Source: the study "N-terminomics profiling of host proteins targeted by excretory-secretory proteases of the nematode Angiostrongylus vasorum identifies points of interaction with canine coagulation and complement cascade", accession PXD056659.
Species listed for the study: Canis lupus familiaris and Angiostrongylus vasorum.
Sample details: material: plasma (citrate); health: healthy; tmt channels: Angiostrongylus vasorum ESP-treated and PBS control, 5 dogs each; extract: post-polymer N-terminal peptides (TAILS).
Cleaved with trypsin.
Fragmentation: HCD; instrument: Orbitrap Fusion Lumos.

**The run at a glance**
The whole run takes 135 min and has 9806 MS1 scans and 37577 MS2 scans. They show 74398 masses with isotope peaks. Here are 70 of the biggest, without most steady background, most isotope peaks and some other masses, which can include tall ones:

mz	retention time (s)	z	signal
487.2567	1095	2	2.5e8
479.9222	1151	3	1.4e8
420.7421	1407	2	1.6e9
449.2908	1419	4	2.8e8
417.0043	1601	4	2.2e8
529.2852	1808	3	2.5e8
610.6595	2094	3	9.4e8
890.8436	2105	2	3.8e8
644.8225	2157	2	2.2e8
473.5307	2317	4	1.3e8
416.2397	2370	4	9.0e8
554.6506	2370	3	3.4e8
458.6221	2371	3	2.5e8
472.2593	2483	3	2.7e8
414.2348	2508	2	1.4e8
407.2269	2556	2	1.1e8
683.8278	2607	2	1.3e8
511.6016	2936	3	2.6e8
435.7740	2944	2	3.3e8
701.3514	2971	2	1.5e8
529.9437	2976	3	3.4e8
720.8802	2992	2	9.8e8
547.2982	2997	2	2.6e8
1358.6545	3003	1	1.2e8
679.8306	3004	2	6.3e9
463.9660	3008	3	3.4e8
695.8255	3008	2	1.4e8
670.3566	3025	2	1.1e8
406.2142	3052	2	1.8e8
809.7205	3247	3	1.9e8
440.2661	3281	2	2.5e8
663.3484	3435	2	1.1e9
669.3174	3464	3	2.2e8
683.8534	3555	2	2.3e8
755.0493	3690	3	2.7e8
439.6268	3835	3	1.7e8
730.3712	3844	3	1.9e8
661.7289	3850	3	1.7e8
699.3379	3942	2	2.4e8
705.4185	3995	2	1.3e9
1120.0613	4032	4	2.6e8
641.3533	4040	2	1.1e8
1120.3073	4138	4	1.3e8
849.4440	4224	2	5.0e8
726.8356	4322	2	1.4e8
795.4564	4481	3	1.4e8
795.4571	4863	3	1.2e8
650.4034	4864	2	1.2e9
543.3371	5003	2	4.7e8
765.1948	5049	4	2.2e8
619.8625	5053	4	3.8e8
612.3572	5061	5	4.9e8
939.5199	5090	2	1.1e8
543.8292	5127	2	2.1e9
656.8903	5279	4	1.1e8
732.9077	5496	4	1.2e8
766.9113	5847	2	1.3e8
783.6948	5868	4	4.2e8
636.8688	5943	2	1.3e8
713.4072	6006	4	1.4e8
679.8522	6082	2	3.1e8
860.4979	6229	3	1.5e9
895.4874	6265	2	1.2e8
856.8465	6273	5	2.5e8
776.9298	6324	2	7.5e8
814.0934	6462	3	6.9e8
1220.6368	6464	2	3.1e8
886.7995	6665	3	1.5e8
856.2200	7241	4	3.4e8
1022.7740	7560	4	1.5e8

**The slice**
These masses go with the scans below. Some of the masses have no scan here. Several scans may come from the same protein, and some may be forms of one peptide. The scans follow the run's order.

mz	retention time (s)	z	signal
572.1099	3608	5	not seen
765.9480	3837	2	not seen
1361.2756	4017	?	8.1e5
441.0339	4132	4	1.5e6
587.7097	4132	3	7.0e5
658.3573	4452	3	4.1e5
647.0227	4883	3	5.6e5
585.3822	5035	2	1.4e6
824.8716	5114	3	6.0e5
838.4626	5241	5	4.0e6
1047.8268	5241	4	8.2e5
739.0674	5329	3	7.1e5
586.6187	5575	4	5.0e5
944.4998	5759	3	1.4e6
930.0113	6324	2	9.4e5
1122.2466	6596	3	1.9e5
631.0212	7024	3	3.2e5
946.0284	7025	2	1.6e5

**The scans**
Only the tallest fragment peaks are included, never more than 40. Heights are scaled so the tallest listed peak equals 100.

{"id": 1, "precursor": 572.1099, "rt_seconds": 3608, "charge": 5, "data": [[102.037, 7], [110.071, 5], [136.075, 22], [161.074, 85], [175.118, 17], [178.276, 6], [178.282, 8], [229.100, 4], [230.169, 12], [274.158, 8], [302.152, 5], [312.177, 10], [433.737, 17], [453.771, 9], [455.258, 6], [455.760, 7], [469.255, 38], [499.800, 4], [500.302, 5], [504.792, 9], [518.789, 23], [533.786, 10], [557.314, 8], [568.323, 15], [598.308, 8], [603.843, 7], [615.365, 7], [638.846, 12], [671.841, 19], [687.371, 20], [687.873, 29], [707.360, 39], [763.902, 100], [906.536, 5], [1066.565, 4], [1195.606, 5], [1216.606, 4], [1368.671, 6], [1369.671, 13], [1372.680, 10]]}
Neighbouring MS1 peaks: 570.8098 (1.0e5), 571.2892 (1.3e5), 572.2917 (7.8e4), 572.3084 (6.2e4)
Fragment matches: 175.118 = y1 +R | 312.177 = y2 +H | 499.800 = y6 2+ | 557.314 = y7 2+ +D | 638.846 = y8 2+ +Y | 687.371 = y9 2+ +P | 615.365 = b4 | 433.737 = b7 2+ +HGG | 469.255 = b8 2+ +A | 518.789 = b9 2+ +V | 568.323 = b10 2+ +V | 603.843 = b11 2+ +A | 110.071 = imm. H | 136.075 = imm. Y | 230.169 = tag ion | 687.873 = y9 2+ isotope
Peptide: (tmt)-SANLHGGAVVANYPYDK(tmt)SLEHR
How sure: 99%
Source protein: Carboxypeptidase N catalytic chain (A0A8C0T756, Canis lupus)

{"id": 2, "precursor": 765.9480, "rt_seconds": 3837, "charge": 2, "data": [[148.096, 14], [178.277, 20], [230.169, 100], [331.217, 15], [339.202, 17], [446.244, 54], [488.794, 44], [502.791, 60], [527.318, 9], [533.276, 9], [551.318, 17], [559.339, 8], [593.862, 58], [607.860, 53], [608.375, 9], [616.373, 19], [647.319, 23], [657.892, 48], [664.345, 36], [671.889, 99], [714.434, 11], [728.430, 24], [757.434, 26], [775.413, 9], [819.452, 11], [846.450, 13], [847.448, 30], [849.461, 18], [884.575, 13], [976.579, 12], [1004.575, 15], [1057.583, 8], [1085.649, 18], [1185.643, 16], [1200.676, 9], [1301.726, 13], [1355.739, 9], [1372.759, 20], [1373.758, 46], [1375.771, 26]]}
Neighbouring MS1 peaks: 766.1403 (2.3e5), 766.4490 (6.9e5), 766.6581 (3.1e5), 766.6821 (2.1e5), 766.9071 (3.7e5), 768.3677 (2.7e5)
Fragment matches: 527.318 = y5 | 884.575 = y6 +K(tmt) | 1085.649 = y8 +SN | 1200.676 = y9 +D | 331.217 = b1 +(tmt)-T | 446.244 = b2 +D | 533.276 = b3 +S | 647.319 = b4 +N | 1004.575 = b5 +K(tmt) | 502.791 = b5 2+ | 551.318 = b6 2+ +P | 607.860 = b7 2+ +L | 671.889 = b8 2+ +Q | 728.430 = b9 2+ +L | 976.579 = a5 | 757.434 = p-NH3 2+ | 339.202 = PLQ internal | 559.339 = SNK(tmt) internal | 230.169 = tag ion
Peptide: (tmt)-TDSNK(tmt)PLQLG
How sure: 99%
Source protein: Complement C5 (C5, A0A8I3NVC1, Canis lupus)

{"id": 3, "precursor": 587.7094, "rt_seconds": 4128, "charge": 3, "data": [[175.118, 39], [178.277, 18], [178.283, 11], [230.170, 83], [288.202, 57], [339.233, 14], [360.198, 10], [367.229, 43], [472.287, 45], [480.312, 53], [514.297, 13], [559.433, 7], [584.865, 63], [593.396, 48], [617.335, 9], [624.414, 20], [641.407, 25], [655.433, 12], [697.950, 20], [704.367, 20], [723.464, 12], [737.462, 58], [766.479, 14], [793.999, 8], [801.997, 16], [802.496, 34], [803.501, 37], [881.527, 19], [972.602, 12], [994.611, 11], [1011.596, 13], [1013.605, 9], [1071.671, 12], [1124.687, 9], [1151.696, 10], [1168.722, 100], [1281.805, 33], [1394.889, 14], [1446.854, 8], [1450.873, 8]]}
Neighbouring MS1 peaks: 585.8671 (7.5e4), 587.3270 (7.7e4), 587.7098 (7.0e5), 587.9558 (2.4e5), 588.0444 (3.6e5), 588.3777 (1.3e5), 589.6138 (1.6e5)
Fragment matches: 175.118 = y1 +R | 288.202 = y2 +I | 514.297 = y4 +PE | 972.602 = y6 +TK(tmt) | 1071.671 = y7 +V | 1168.722 = y8 +P | 584.865 = y8 2+ | 1281.805 = y9 +L | 641.407 = y9 2+ | 1394.889 = y10 +L | 697.950 = y10 2+ | 367.229 = b1 +(tmt)-H | 480.312 = b2 +L | 593.396 = b3 +L | 624.414 = b7 2+ | 737.462 = b9 2+ +PE | 793.999 = b10 2+ +I | 1151.696 = y8-NH3 | 339.233 = a1 | 655.433 = PVTK(tmt) internal | 881.527 = PVTK(tmt)PE internal | 230.170 = tag ion
Peptide: (tmt)-HLLPVTK(tmt)PEIR
How sure: 99%
Source protein: Complement C5 (C5, A0A8I3NVC1, Canis lupus)

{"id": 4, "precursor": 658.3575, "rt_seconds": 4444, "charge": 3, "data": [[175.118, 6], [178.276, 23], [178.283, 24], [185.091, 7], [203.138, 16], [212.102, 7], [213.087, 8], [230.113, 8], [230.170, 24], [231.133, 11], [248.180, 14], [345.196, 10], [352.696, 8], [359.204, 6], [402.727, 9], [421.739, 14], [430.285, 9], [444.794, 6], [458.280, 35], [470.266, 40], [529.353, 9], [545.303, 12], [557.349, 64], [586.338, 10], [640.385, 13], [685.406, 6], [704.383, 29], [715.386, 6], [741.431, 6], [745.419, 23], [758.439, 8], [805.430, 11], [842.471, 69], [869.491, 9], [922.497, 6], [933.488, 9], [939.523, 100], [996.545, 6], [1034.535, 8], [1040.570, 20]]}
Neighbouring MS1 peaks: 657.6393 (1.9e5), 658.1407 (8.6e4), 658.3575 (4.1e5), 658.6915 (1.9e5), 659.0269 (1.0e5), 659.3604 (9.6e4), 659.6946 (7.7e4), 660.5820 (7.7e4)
Fragment matches: 175.118 = y1 +R | 359.204 = y3 +SP | 545.303 = y5 +SV | 745.419 = y7 +SL | 842.471 = y8 +P | 421.739 = y8 2+ | 939.523 = y9 +P | 470.266 = y9 2+ | 1040.570 = y10 +T | 345.196 = b1 +(tmt)-D | 458.280 = b2 +I | 557.349 = b3 +V | 704.383 = b4 +M(ox) | 805.430 = b5 +T | 933.488 = b6 +Q | 1034.535 = b7 +T | 922.497 = y9-NH3 | 640.385 = b4-CH4SO | 741.431 = b5-CH4SO | 869.491 = b6-CH4SO | 430.285 = a2 | 529.353 = a3 | 185.091 = PS internal | 212.102 = TQ-H2O internal | 230.113 = TQ internal | 230.170 = tag ion
Peptide: (tmt)-DIVM(ox)TQTPPSLSVSPR
How sure: 99%
Source protein: Ig-like domain-containing protein (A0A8C0MNX0, Canis lupus)

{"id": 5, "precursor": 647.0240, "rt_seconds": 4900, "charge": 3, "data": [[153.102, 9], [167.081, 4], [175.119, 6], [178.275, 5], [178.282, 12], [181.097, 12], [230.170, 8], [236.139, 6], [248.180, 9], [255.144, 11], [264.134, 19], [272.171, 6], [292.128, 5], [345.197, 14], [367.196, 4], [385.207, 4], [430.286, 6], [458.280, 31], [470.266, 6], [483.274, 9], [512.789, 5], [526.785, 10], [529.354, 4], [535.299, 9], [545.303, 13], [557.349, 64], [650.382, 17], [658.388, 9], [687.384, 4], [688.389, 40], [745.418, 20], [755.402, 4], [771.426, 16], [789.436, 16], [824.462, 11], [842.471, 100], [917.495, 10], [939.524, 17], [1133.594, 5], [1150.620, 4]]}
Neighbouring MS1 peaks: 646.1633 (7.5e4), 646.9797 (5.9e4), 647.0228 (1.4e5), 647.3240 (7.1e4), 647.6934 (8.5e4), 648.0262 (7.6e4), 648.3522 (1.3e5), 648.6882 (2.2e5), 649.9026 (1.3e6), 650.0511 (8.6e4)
Compared with scan 4, this peptide measures about 34.00 Da lighter. The peaks in common include scan 4's b2, b3, y1, y5, y7, y8, y9 and y9 2+.
Fragment matches: 175.119 = y1 +R | 272.171 = y2 +P | 545.303 = y5 +SVS | 658.388 = y6 +L | 745.418 = y7 +S | 842.471 = y8 +P | 939.524 = y9 +P | 470.266 = y9 2+ | 1150.620 = y11 +QT(-h2o) | 345.197 = b1 +(tmt)-D | 458.280 = b2 +I | 557.349 = b3 +V | 688.389 = b4 +M | 789.436 = b5 +T | 917.495 = b6 +Q | 255.144 = y2-NH3 | 824.462 = y8-H2O | 1133.594 = y11-NH3 | 771.426 = b5-H2O | 430.286 = a2 | 529.354 = a3 | 153.102 = T(-h2o)P-CO internal | 181.097 = T(-h2o)P internal | 385.207 = PSLS internal | 230.170 = tag ion
Peptide: (tmt)-DIVMTQT(-h2o)PPSLSVSPR
How sure: 90%
Source protein: Ig-like domain-containing protein (A0A8C0MNX0, Canis lupus)

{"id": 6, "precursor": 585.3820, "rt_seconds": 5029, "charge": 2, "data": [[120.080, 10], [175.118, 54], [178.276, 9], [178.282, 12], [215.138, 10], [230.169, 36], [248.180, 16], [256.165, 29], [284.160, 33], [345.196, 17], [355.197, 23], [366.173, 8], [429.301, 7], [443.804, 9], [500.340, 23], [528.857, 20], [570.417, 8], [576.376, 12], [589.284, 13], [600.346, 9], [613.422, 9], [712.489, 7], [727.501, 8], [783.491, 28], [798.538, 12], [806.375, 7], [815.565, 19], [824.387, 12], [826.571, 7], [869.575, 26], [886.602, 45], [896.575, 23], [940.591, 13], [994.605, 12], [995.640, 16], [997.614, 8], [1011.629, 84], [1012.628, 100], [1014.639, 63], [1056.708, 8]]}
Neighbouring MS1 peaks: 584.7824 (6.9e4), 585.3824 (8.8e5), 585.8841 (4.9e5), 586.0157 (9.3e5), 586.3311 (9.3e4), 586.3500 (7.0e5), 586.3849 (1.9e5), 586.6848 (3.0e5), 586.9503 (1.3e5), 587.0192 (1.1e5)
Fragment matches: 175.118 = y1 +R | 815.565 = y5 | 886.602 = y6 +A | 443.804 = y6 2+ | 1056.708 = y8 +GI | 528.857 = y8 2+ | 284.160 = b3 +(ac)-AGI | 355.197 = b4 +A | 783.491 = b6 +AK(tmt) | 896.575 = b7 +L | 995.640 = b8 +V | 727.501 = y4-NH3 | 798.538 = y5-NH3 | 869.575 = y6-NH3 | 256.165 = a3 | 576.376 = p-H2O 2+ | 429.301 = AK(tmt) internal | 500.340 = AAK(tmt) internal | 570.417 = K(tmt)LV internal | 613.422 = IAAK(tmt) internal | 230.169 = tag ion
Peptide: (ac)-AGIAAK(tmt)LVR
How sure: 99%
Source protein: Calpain-2 catalytic subunit (CAPN2, A0A8C0SUD0, Canis lupus)

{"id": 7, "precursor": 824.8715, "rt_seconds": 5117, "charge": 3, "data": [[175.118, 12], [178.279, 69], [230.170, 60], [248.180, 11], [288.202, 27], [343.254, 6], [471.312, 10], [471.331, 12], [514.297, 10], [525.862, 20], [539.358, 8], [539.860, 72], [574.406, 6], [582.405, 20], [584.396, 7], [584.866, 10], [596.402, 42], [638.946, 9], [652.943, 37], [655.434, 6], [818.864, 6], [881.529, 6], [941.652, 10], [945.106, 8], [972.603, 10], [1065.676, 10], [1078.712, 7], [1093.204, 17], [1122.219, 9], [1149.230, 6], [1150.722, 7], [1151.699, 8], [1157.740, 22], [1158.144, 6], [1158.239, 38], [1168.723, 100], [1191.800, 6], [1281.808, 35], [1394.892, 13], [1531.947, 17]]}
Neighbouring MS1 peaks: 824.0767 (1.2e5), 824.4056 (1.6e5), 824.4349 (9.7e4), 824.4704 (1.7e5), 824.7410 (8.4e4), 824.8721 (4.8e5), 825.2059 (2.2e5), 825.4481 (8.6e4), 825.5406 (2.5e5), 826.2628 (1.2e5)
Against scan 3, the neutral mass is about 711.49 Da heavier. The peaks in common include that scan's y1, y2, y4, y6, y8, y8 2+, y9 and y10. Shifted by that mass, divided by the ion's charge: scan 3's b1 to 1078.712 (b5 here), b2 to 1191.800 (b6 here), b9 2+ to 1093.204 (b13 2+ here).
Fragment matches: 175.118 = y1 +R | 288.202 = y2 +I | 514.297 = y4 +PE | 972.603 = y6 +TK(tmt) | 1168.723 = y8 +PV | 584.866 = y8 2+ | 1281.808 = y9 +L | 1394.892 = y10 +L | 1531.947 = y11 +H | 945.106 = y12 2+ +K(tmt) | 1065.676 = y14 2+ +QI | 343.254 = b1 +(tmt)-L | 471.312 = b2 +Q | 584.396 = b3 +I | 941.652 = b4 +K(tmt) | 471.331 = b4 2+ | 1078.712 = b5 +H | 539.860 = b5 2+ | 1191.800 = b6 +L | 596.402 = b6 2+ | 652.943 = b7 2+ +L | 1093.204 = b13 2+ | 1150.722 = y8-H2O | 1151.699 = y8-NH3 | 818.864 = p-H2O 3+ | 655.434 = PVTK(tmt) internal | 881.529 = PVTK(tmt)PE internal | 230.170 = tag ion
Peptide: (tmt)-LQIK(tmt)HLLPVTK(tmt)PEIR
How sure: 99%
Source protein: Complement C5 (C5, A0A8I3NVC1, Canis lupus)

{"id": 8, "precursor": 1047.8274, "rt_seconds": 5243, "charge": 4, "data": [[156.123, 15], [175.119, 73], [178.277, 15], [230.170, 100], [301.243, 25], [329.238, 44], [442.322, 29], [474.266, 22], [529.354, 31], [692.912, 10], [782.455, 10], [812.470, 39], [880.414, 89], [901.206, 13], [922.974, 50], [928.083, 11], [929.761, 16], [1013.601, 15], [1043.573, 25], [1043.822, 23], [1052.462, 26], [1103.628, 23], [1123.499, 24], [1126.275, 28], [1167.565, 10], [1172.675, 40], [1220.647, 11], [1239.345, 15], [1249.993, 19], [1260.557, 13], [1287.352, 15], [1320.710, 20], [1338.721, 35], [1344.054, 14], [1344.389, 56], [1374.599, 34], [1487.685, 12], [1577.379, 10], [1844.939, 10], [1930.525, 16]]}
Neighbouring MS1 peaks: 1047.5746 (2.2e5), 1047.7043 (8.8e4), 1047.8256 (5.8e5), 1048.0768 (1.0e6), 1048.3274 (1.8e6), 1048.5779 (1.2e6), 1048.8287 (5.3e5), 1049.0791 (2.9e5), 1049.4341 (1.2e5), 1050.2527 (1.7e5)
Fragment matches: 175.119 = y1 +R | 474.266 = y4 +ALD | 880.414 = y8 | 1052.462 = y10 +GD | 1123.499 = y11 +A | 1260.557 = y12 +H | 1374.599 = y14 +GG | 1487.685 = y15 +I | 1844.939 = y16 +K(tmt) | 922.974 = y16 2+ | 1167.565 = y20 2+ | 1126.275 = y25 3+ | 1220.647 = y28 3+ +PAD | 1930.525 = y30 2+ +LS | 1287.352 = y30 3+ | 329.238 = b1 +(tmt)-V | 442.322 = b2 +L | 529.354 = b3 +S | 812.470 = b6 +PAD | 692.912 = b9 2+ +K(tmt)TN | 928.083 = b11 2+ +IK(tmt) | 1172.675 = b15 2+ | 901.206 = b16 3+ +K(tmt) | 1103.628 = b23 3+ | 1338.721 = b30 3+ | 1013.601 = b13-NH3 2+ | 301.243 = a1 | 1043.573 = p-NH3 4+ | 230.170 = tag ion | 1043.822 = p-NH3 4+ isotope
Peptide: (tmt)-VLSPADK(tmt)TNIK(tmt)STWDK(tmt)IGGHAGDYGGEALDR
How sure: 99%
Source protein: Hemoglobin subunit alpha (HBA, P60529, Canis lupus) (or a close relative)

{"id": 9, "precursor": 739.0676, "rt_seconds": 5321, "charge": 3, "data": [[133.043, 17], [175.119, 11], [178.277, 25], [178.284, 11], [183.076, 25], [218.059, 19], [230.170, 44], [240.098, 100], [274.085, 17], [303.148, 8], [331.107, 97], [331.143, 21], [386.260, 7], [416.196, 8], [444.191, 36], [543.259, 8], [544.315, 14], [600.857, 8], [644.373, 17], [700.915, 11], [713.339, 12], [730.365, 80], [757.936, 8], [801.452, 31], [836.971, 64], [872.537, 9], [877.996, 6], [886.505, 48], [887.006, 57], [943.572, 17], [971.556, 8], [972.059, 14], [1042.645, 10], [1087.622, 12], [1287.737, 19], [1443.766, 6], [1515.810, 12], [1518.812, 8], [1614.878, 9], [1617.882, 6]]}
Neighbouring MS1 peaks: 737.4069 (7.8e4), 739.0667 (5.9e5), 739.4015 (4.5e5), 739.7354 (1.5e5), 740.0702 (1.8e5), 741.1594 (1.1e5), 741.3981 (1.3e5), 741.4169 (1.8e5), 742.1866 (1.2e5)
Fragment matches: 175.119 = y1 +R | 730.365 = y6 | 1087.622 = y7 +K(tmt) | 544.315 = y7 2+ | 600.857 = y8 2+ +L | 1287.737 = y9 +S | 644.373 = y9 2+ | 700.915 = y10 2+ +L | 757.936 = y11 2+ +N | 801.452 = y12 2+ +S | 836.971 = y13 2+ +A | 886.505 = y14 2+ +V | 971.556 = y16 2+ +GL | 274.085 = b2 +(ac)-AC(cam) | 331.107 = b3 +G | 444.191 = b4 +L | 543.259 = b5 +V | 713.339 = y6-NH3 | 877.996 = y14-NH3 2+ | 416.196 = a4 | 218.059 = C(cam)G internal | 331.143 = C(cam)GL internal | 133.043 = imm. C(cam) | 230.170 = tag ion | 887.006 = y14 2+ isotope | 972.059 = y16 2+ isotope
Peptide: (ac)-AC(cam)GLVASNLSLK(tmt)PGQC(cam)LR
How sure: 99%
Source protein: Galectin (A0A8C0QJS6, Canis lupus)

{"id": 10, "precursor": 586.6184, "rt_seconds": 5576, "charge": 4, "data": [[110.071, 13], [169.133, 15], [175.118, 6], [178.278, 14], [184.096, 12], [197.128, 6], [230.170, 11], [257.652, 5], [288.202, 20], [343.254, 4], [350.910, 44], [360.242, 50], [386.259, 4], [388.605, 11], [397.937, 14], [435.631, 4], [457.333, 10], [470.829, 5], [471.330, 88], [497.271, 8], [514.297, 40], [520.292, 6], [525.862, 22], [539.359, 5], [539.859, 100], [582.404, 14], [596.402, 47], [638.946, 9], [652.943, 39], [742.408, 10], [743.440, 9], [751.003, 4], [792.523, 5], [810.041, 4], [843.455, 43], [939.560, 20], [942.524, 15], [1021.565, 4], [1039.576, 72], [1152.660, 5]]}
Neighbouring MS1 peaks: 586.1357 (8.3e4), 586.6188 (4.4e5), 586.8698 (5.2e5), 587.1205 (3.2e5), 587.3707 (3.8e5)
Against scan 7, the neutral mass is about 129.15 Da lighter. Shared peaks include scan 7's b1, b4 2+, b5 2+, b6 2+, b7 2+, y1, y2 and y4. Shifted by that mass, divided by the ion's charge: that scan's y6 to 843.455, y8 to 1039.576, y8 2+ to 520.292, y9 to 1152.660.
Fragment matches: 175.118 = y1 +R | 288.202 = y2 +I | 514.297 = y4 +PE | 257.652 = y4 2+ | 742.408 = y5 +K(succ) | 843.455 = y6 +T | 942.524 = y7 +V | 1039.576 = y8 +P | 520.292 = y8 2+ | 1152.660 = y9 +L | 343.254 = b1 +(tmt)-L | 471.330 = b4 2+ +QIK(tmt) | 539.859 = b5 2+ +H | 360.242 = b5 3+ | 596.402 = b6 2+ +L | 397.937 = b6 3+ | 652.943 = b7 2+ +L | 435.631 = b7 3+ | 751.003 = b9 2+ +PV | 497.271 = y4-NH3 | 1021.565 = y8-H2O | 792.523 = b10-H2O 2+ | 169.133 = PV-CO internal | 197.128 = PV internal | 110.071 = imm. H | 230.170 = tag ion
Peptide: (tmt)-LQIK(tmt)HLLPVTK(succ)PEIR
How sure: 90%
Source protein: Complement C5 (C5, A0A8I3NVC1, Canis lupus)

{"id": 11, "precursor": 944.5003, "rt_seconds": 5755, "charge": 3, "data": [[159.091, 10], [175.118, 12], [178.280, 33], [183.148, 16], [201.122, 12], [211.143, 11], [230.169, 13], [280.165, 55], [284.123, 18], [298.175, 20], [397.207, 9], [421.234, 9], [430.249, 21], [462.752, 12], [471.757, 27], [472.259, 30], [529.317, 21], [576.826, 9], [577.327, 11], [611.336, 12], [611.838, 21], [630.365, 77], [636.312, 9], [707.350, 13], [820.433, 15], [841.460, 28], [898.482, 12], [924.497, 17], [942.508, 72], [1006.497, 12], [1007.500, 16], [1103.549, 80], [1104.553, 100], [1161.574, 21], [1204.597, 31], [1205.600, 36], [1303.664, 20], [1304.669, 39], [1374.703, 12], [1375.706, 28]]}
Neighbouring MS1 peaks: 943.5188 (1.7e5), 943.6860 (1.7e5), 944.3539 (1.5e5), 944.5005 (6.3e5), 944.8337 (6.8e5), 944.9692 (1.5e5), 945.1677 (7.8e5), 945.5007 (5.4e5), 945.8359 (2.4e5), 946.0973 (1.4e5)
Fragment matches: 175.118 = y1 +R | 636.312 = y5 | 707.350 = y6 +A | 820.433 = y7 +L | 1006.497 = y9 +GE | 1103.549 = y10 +P | 1204.597 = y11 +T | 1303.664 = y12 +V | 1374.703 = y13 +A | 230.169 = tag ion | 1104.553 = y10 isotope | 1205.600 = y11 isotope
Peptide: (tmt)-GEAVMTQTPLSLAVTPGELATISC(cam)R
How sure: 90%
Source protein: Ig-like domain-containing protein (A0A8C0SLK7, Canis lupus)

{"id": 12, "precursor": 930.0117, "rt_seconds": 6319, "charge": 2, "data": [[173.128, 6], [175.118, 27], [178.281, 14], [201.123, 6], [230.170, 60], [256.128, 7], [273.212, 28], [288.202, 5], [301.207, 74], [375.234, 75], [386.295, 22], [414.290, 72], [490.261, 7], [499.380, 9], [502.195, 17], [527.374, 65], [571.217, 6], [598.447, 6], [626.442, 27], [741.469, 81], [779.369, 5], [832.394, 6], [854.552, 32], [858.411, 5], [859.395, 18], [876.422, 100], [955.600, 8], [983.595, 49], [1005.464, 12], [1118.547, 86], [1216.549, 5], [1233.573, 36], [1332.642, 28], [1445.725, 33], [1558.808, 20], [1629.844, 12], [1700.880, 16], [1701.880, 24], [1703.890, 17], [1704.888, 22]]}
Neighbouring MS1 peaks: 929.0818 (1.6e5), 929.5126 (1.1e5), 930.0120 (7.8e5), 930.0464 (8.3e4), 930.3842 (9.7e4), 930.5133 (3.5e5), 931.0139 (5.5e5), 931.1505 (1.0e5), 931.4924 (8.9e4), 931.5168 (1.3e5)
Fragment matches: 175.118 = y1 +R | 288.202 = y2 +I | 375.234 = y3 +S | 490.261 = y4 +D | 779.369 = y7 +GTM | 876.422 = y8 +P | 1005.464 = y9 +E | 1118.547 = y10 +L | 1233.573 = y11 +D | 1332.642 = y12 +V | 1445.725 = y13 +L | 1558.808 = y14 +L | 301.207 = b1 +(tmt)-A | 414.290 = b2 +L | 527.374 = b3 +L | 626.442 = b4 +V | 741.469 = b5 +D | 854.552 = b6 +L | 983.595 = b7 +E | 858.411 = y8-H2O | 859.395 = y8-NH3 | 1216.549 = y11-NH3 | 273.212 = a1 | 386.295 = a2 | 499.380 = a3 | 598.447 = a4 | 955.600 = a7 | 173.128 = SI-CO internal | 201.123 = SI internal | 256.128 = PGT internal | 502.195 = PGTMD internal | 230.170 = tag ion
Peptide: (tmt)-ALLVDLEPGTMDSIR
How sure: 99%
Source protein: Tubulin beta chain (TUBB1, A0A8C0T7N2, Canis lupus)

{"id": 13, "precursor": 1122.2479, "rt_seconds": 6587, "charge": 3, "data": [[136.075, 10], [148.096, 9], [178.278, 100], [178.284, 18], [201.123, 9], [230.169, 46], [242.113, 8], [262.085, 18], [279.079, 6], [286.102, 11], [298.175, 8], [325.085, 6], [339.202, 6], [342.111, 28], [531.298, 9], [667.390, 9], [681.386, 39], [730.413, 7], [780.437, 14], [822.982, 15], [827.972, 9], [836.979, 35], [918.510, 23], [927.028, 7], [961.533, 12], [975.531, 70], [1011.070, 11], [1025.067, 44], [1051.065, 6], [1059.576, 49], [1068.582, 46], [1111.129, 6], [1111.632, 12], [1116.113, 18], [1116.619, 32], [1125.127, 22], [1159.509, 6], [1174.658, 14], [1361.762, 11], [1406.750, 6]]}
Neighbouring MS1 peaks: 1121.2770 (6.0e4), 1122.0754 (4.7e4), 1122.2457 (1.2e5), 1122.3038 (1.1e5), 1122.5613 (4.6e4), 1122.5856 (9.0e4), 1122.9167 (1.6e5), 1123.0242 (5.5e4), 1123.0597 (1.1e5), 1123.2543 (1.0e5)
Fragment matches: none
Peptide: none found

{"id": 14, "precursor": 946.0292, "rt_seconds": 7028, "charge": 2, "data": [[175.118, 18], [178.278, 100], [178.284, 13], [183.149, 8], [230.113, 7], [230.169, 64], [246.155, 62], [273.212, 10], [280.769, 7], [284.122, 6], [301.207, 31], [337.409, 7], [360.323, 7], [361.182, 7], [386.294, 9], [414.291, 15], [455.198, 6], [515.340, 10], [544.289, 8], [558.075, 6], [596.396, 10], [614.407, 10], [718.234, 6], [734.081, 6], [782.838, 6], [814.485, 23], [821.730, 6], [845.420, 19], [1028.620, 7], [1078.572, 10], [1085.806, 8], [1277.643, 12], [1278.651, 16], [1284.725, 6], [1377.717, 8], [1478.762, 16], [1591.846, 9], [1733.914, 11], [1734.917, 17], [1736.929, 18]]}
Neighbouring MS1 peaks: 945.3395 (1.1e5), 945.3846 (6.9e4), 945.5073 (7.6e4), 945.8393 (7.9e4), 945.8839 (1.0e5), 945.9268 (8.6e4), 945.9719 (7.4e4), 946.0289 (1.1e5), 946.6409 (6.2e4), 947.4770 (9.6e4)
Fragment matches: 175.118 = y1 +R | 246.155 = y2 +A | 361.182 = y3 +D | 1277.643 = y11 | 301.207 = b1 +(tmt)-A | 414.291 = b2 +L | 515.340 = b3 +T | 614.407 = b4 +V | 814.485 = b6 +AE | 1028.620 = b8 +LT | 1284.725 = b10 +QQ | 845.420 = y7-H2O | 596.396 = b4-H2O | 273.212 = a1 | 386.294 = a2 | 230.169 = tag ion | 1278.651 = y11 isotope
Peptide: (tmt)-ALTVAELTQQVFDAR
How sure: 99%
Source protein: Tubulin beta chain (TUBB1, A0A8C0T7N2, Canis lupus)

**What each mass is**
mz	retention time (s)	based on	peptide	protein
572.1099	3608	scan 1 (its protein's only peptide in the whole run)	(tmt)-SANLHGGAVVANYPYDK(tmt)SLEHR	Carboxypeptidase N catalytic chain (A0A8C0T756) (rests on one peptide)
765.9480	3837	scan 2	(tmt)-TDSNK(tmt)PLQLG	Complement C5 (A0A8I3NVC1)
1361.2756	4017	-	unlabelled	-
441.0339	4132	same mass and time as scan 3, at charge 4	(tmt)-HLLPVTK(tmt)PEIR	Complement C5 (A0A8I3NVC1)
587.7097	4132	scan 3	(tmt)-HLLPVTK(tmt)PEIR	Complement C5 (A0A8I3NVC1)
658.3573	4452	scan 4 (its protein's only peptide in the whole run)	(tmt)-DIVM(ox)TQTPPSLSVSPR	Ig-like domain-containing protein (A0A8C0MNX0) (rests on one peptide)
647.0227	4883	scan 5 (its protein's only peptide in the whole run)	(tmt)-DIVMTQT(-h2o)PPSLSVSPR	Ig-like domain-containing protein (A0A8C0MNX0) (rests on one peptide)
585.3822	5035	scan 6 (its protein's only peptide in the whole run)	(ac)-AGIAAK(tmt)LVR	CAPN2 (rests on one peptide)
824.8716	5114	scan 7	(tmt)-LQIK(tmt)HLLPVTK(tmt)PEIR	Complement C5 (A0A8I3NVC1)
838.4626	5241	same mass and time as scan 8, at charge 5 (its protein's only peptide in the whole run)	(tmt)-VLSPADK(tmt)TNIK(tmt)STWDK(tmt)IGGHAGDYGGEALDR	HBA (or a close relative) (rests on one peptide)
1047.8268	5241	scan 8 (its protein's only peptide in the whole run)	(tmt)-VLSPADK(tmt)TNIK(tmt)STWDK(tmt)IGGHAGDYGGEALDR	HBA (or a close relative) (rests on one peptide)
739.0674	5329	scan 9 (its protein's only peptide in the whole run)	(ac)-AC(cam)GLVASNLSLK(tmt)PGQC(cam)LR	Galectin (A0A8C0QJS6) (rests on one peptide)
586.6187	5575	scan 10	(tmt)-LQIK(tmt)HLLPVTK(succ)PEIR	Complement C5 (A0A8I3NVC1)
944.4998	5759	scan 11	(tmt)-GEAVMTQTPLSLAVTPGELATISC(cam)R	Ig-like domain-containing protein (A0A8C0SLK7)
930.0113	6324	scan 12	(tmt)-ALLVDLEPGTMDSIR	TUBB1
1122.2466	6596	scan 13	unlabelled	-
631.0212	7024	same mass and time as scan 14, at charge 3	(tmt)-ALTVAELTQQVFDAR	TUBB1
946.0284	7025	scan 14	(tmt)-ALTVAELTQQVFDAR	TUBB1

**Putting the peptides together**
- Scans 2, 3, 7 and 10: 3 peptides of Complement C5 (C5, A0A8I3NVC1, Canis lupus). These scans cover residues 740-749 and 751-765 of its 1680 residues.
- Scans 12 and 14: 2 peptides of Tubulin beta chain (TUBB1, A0A8C0T7N2, Canis lupus). These scans cover residues 63-77 and 283-297 of its 458 residues.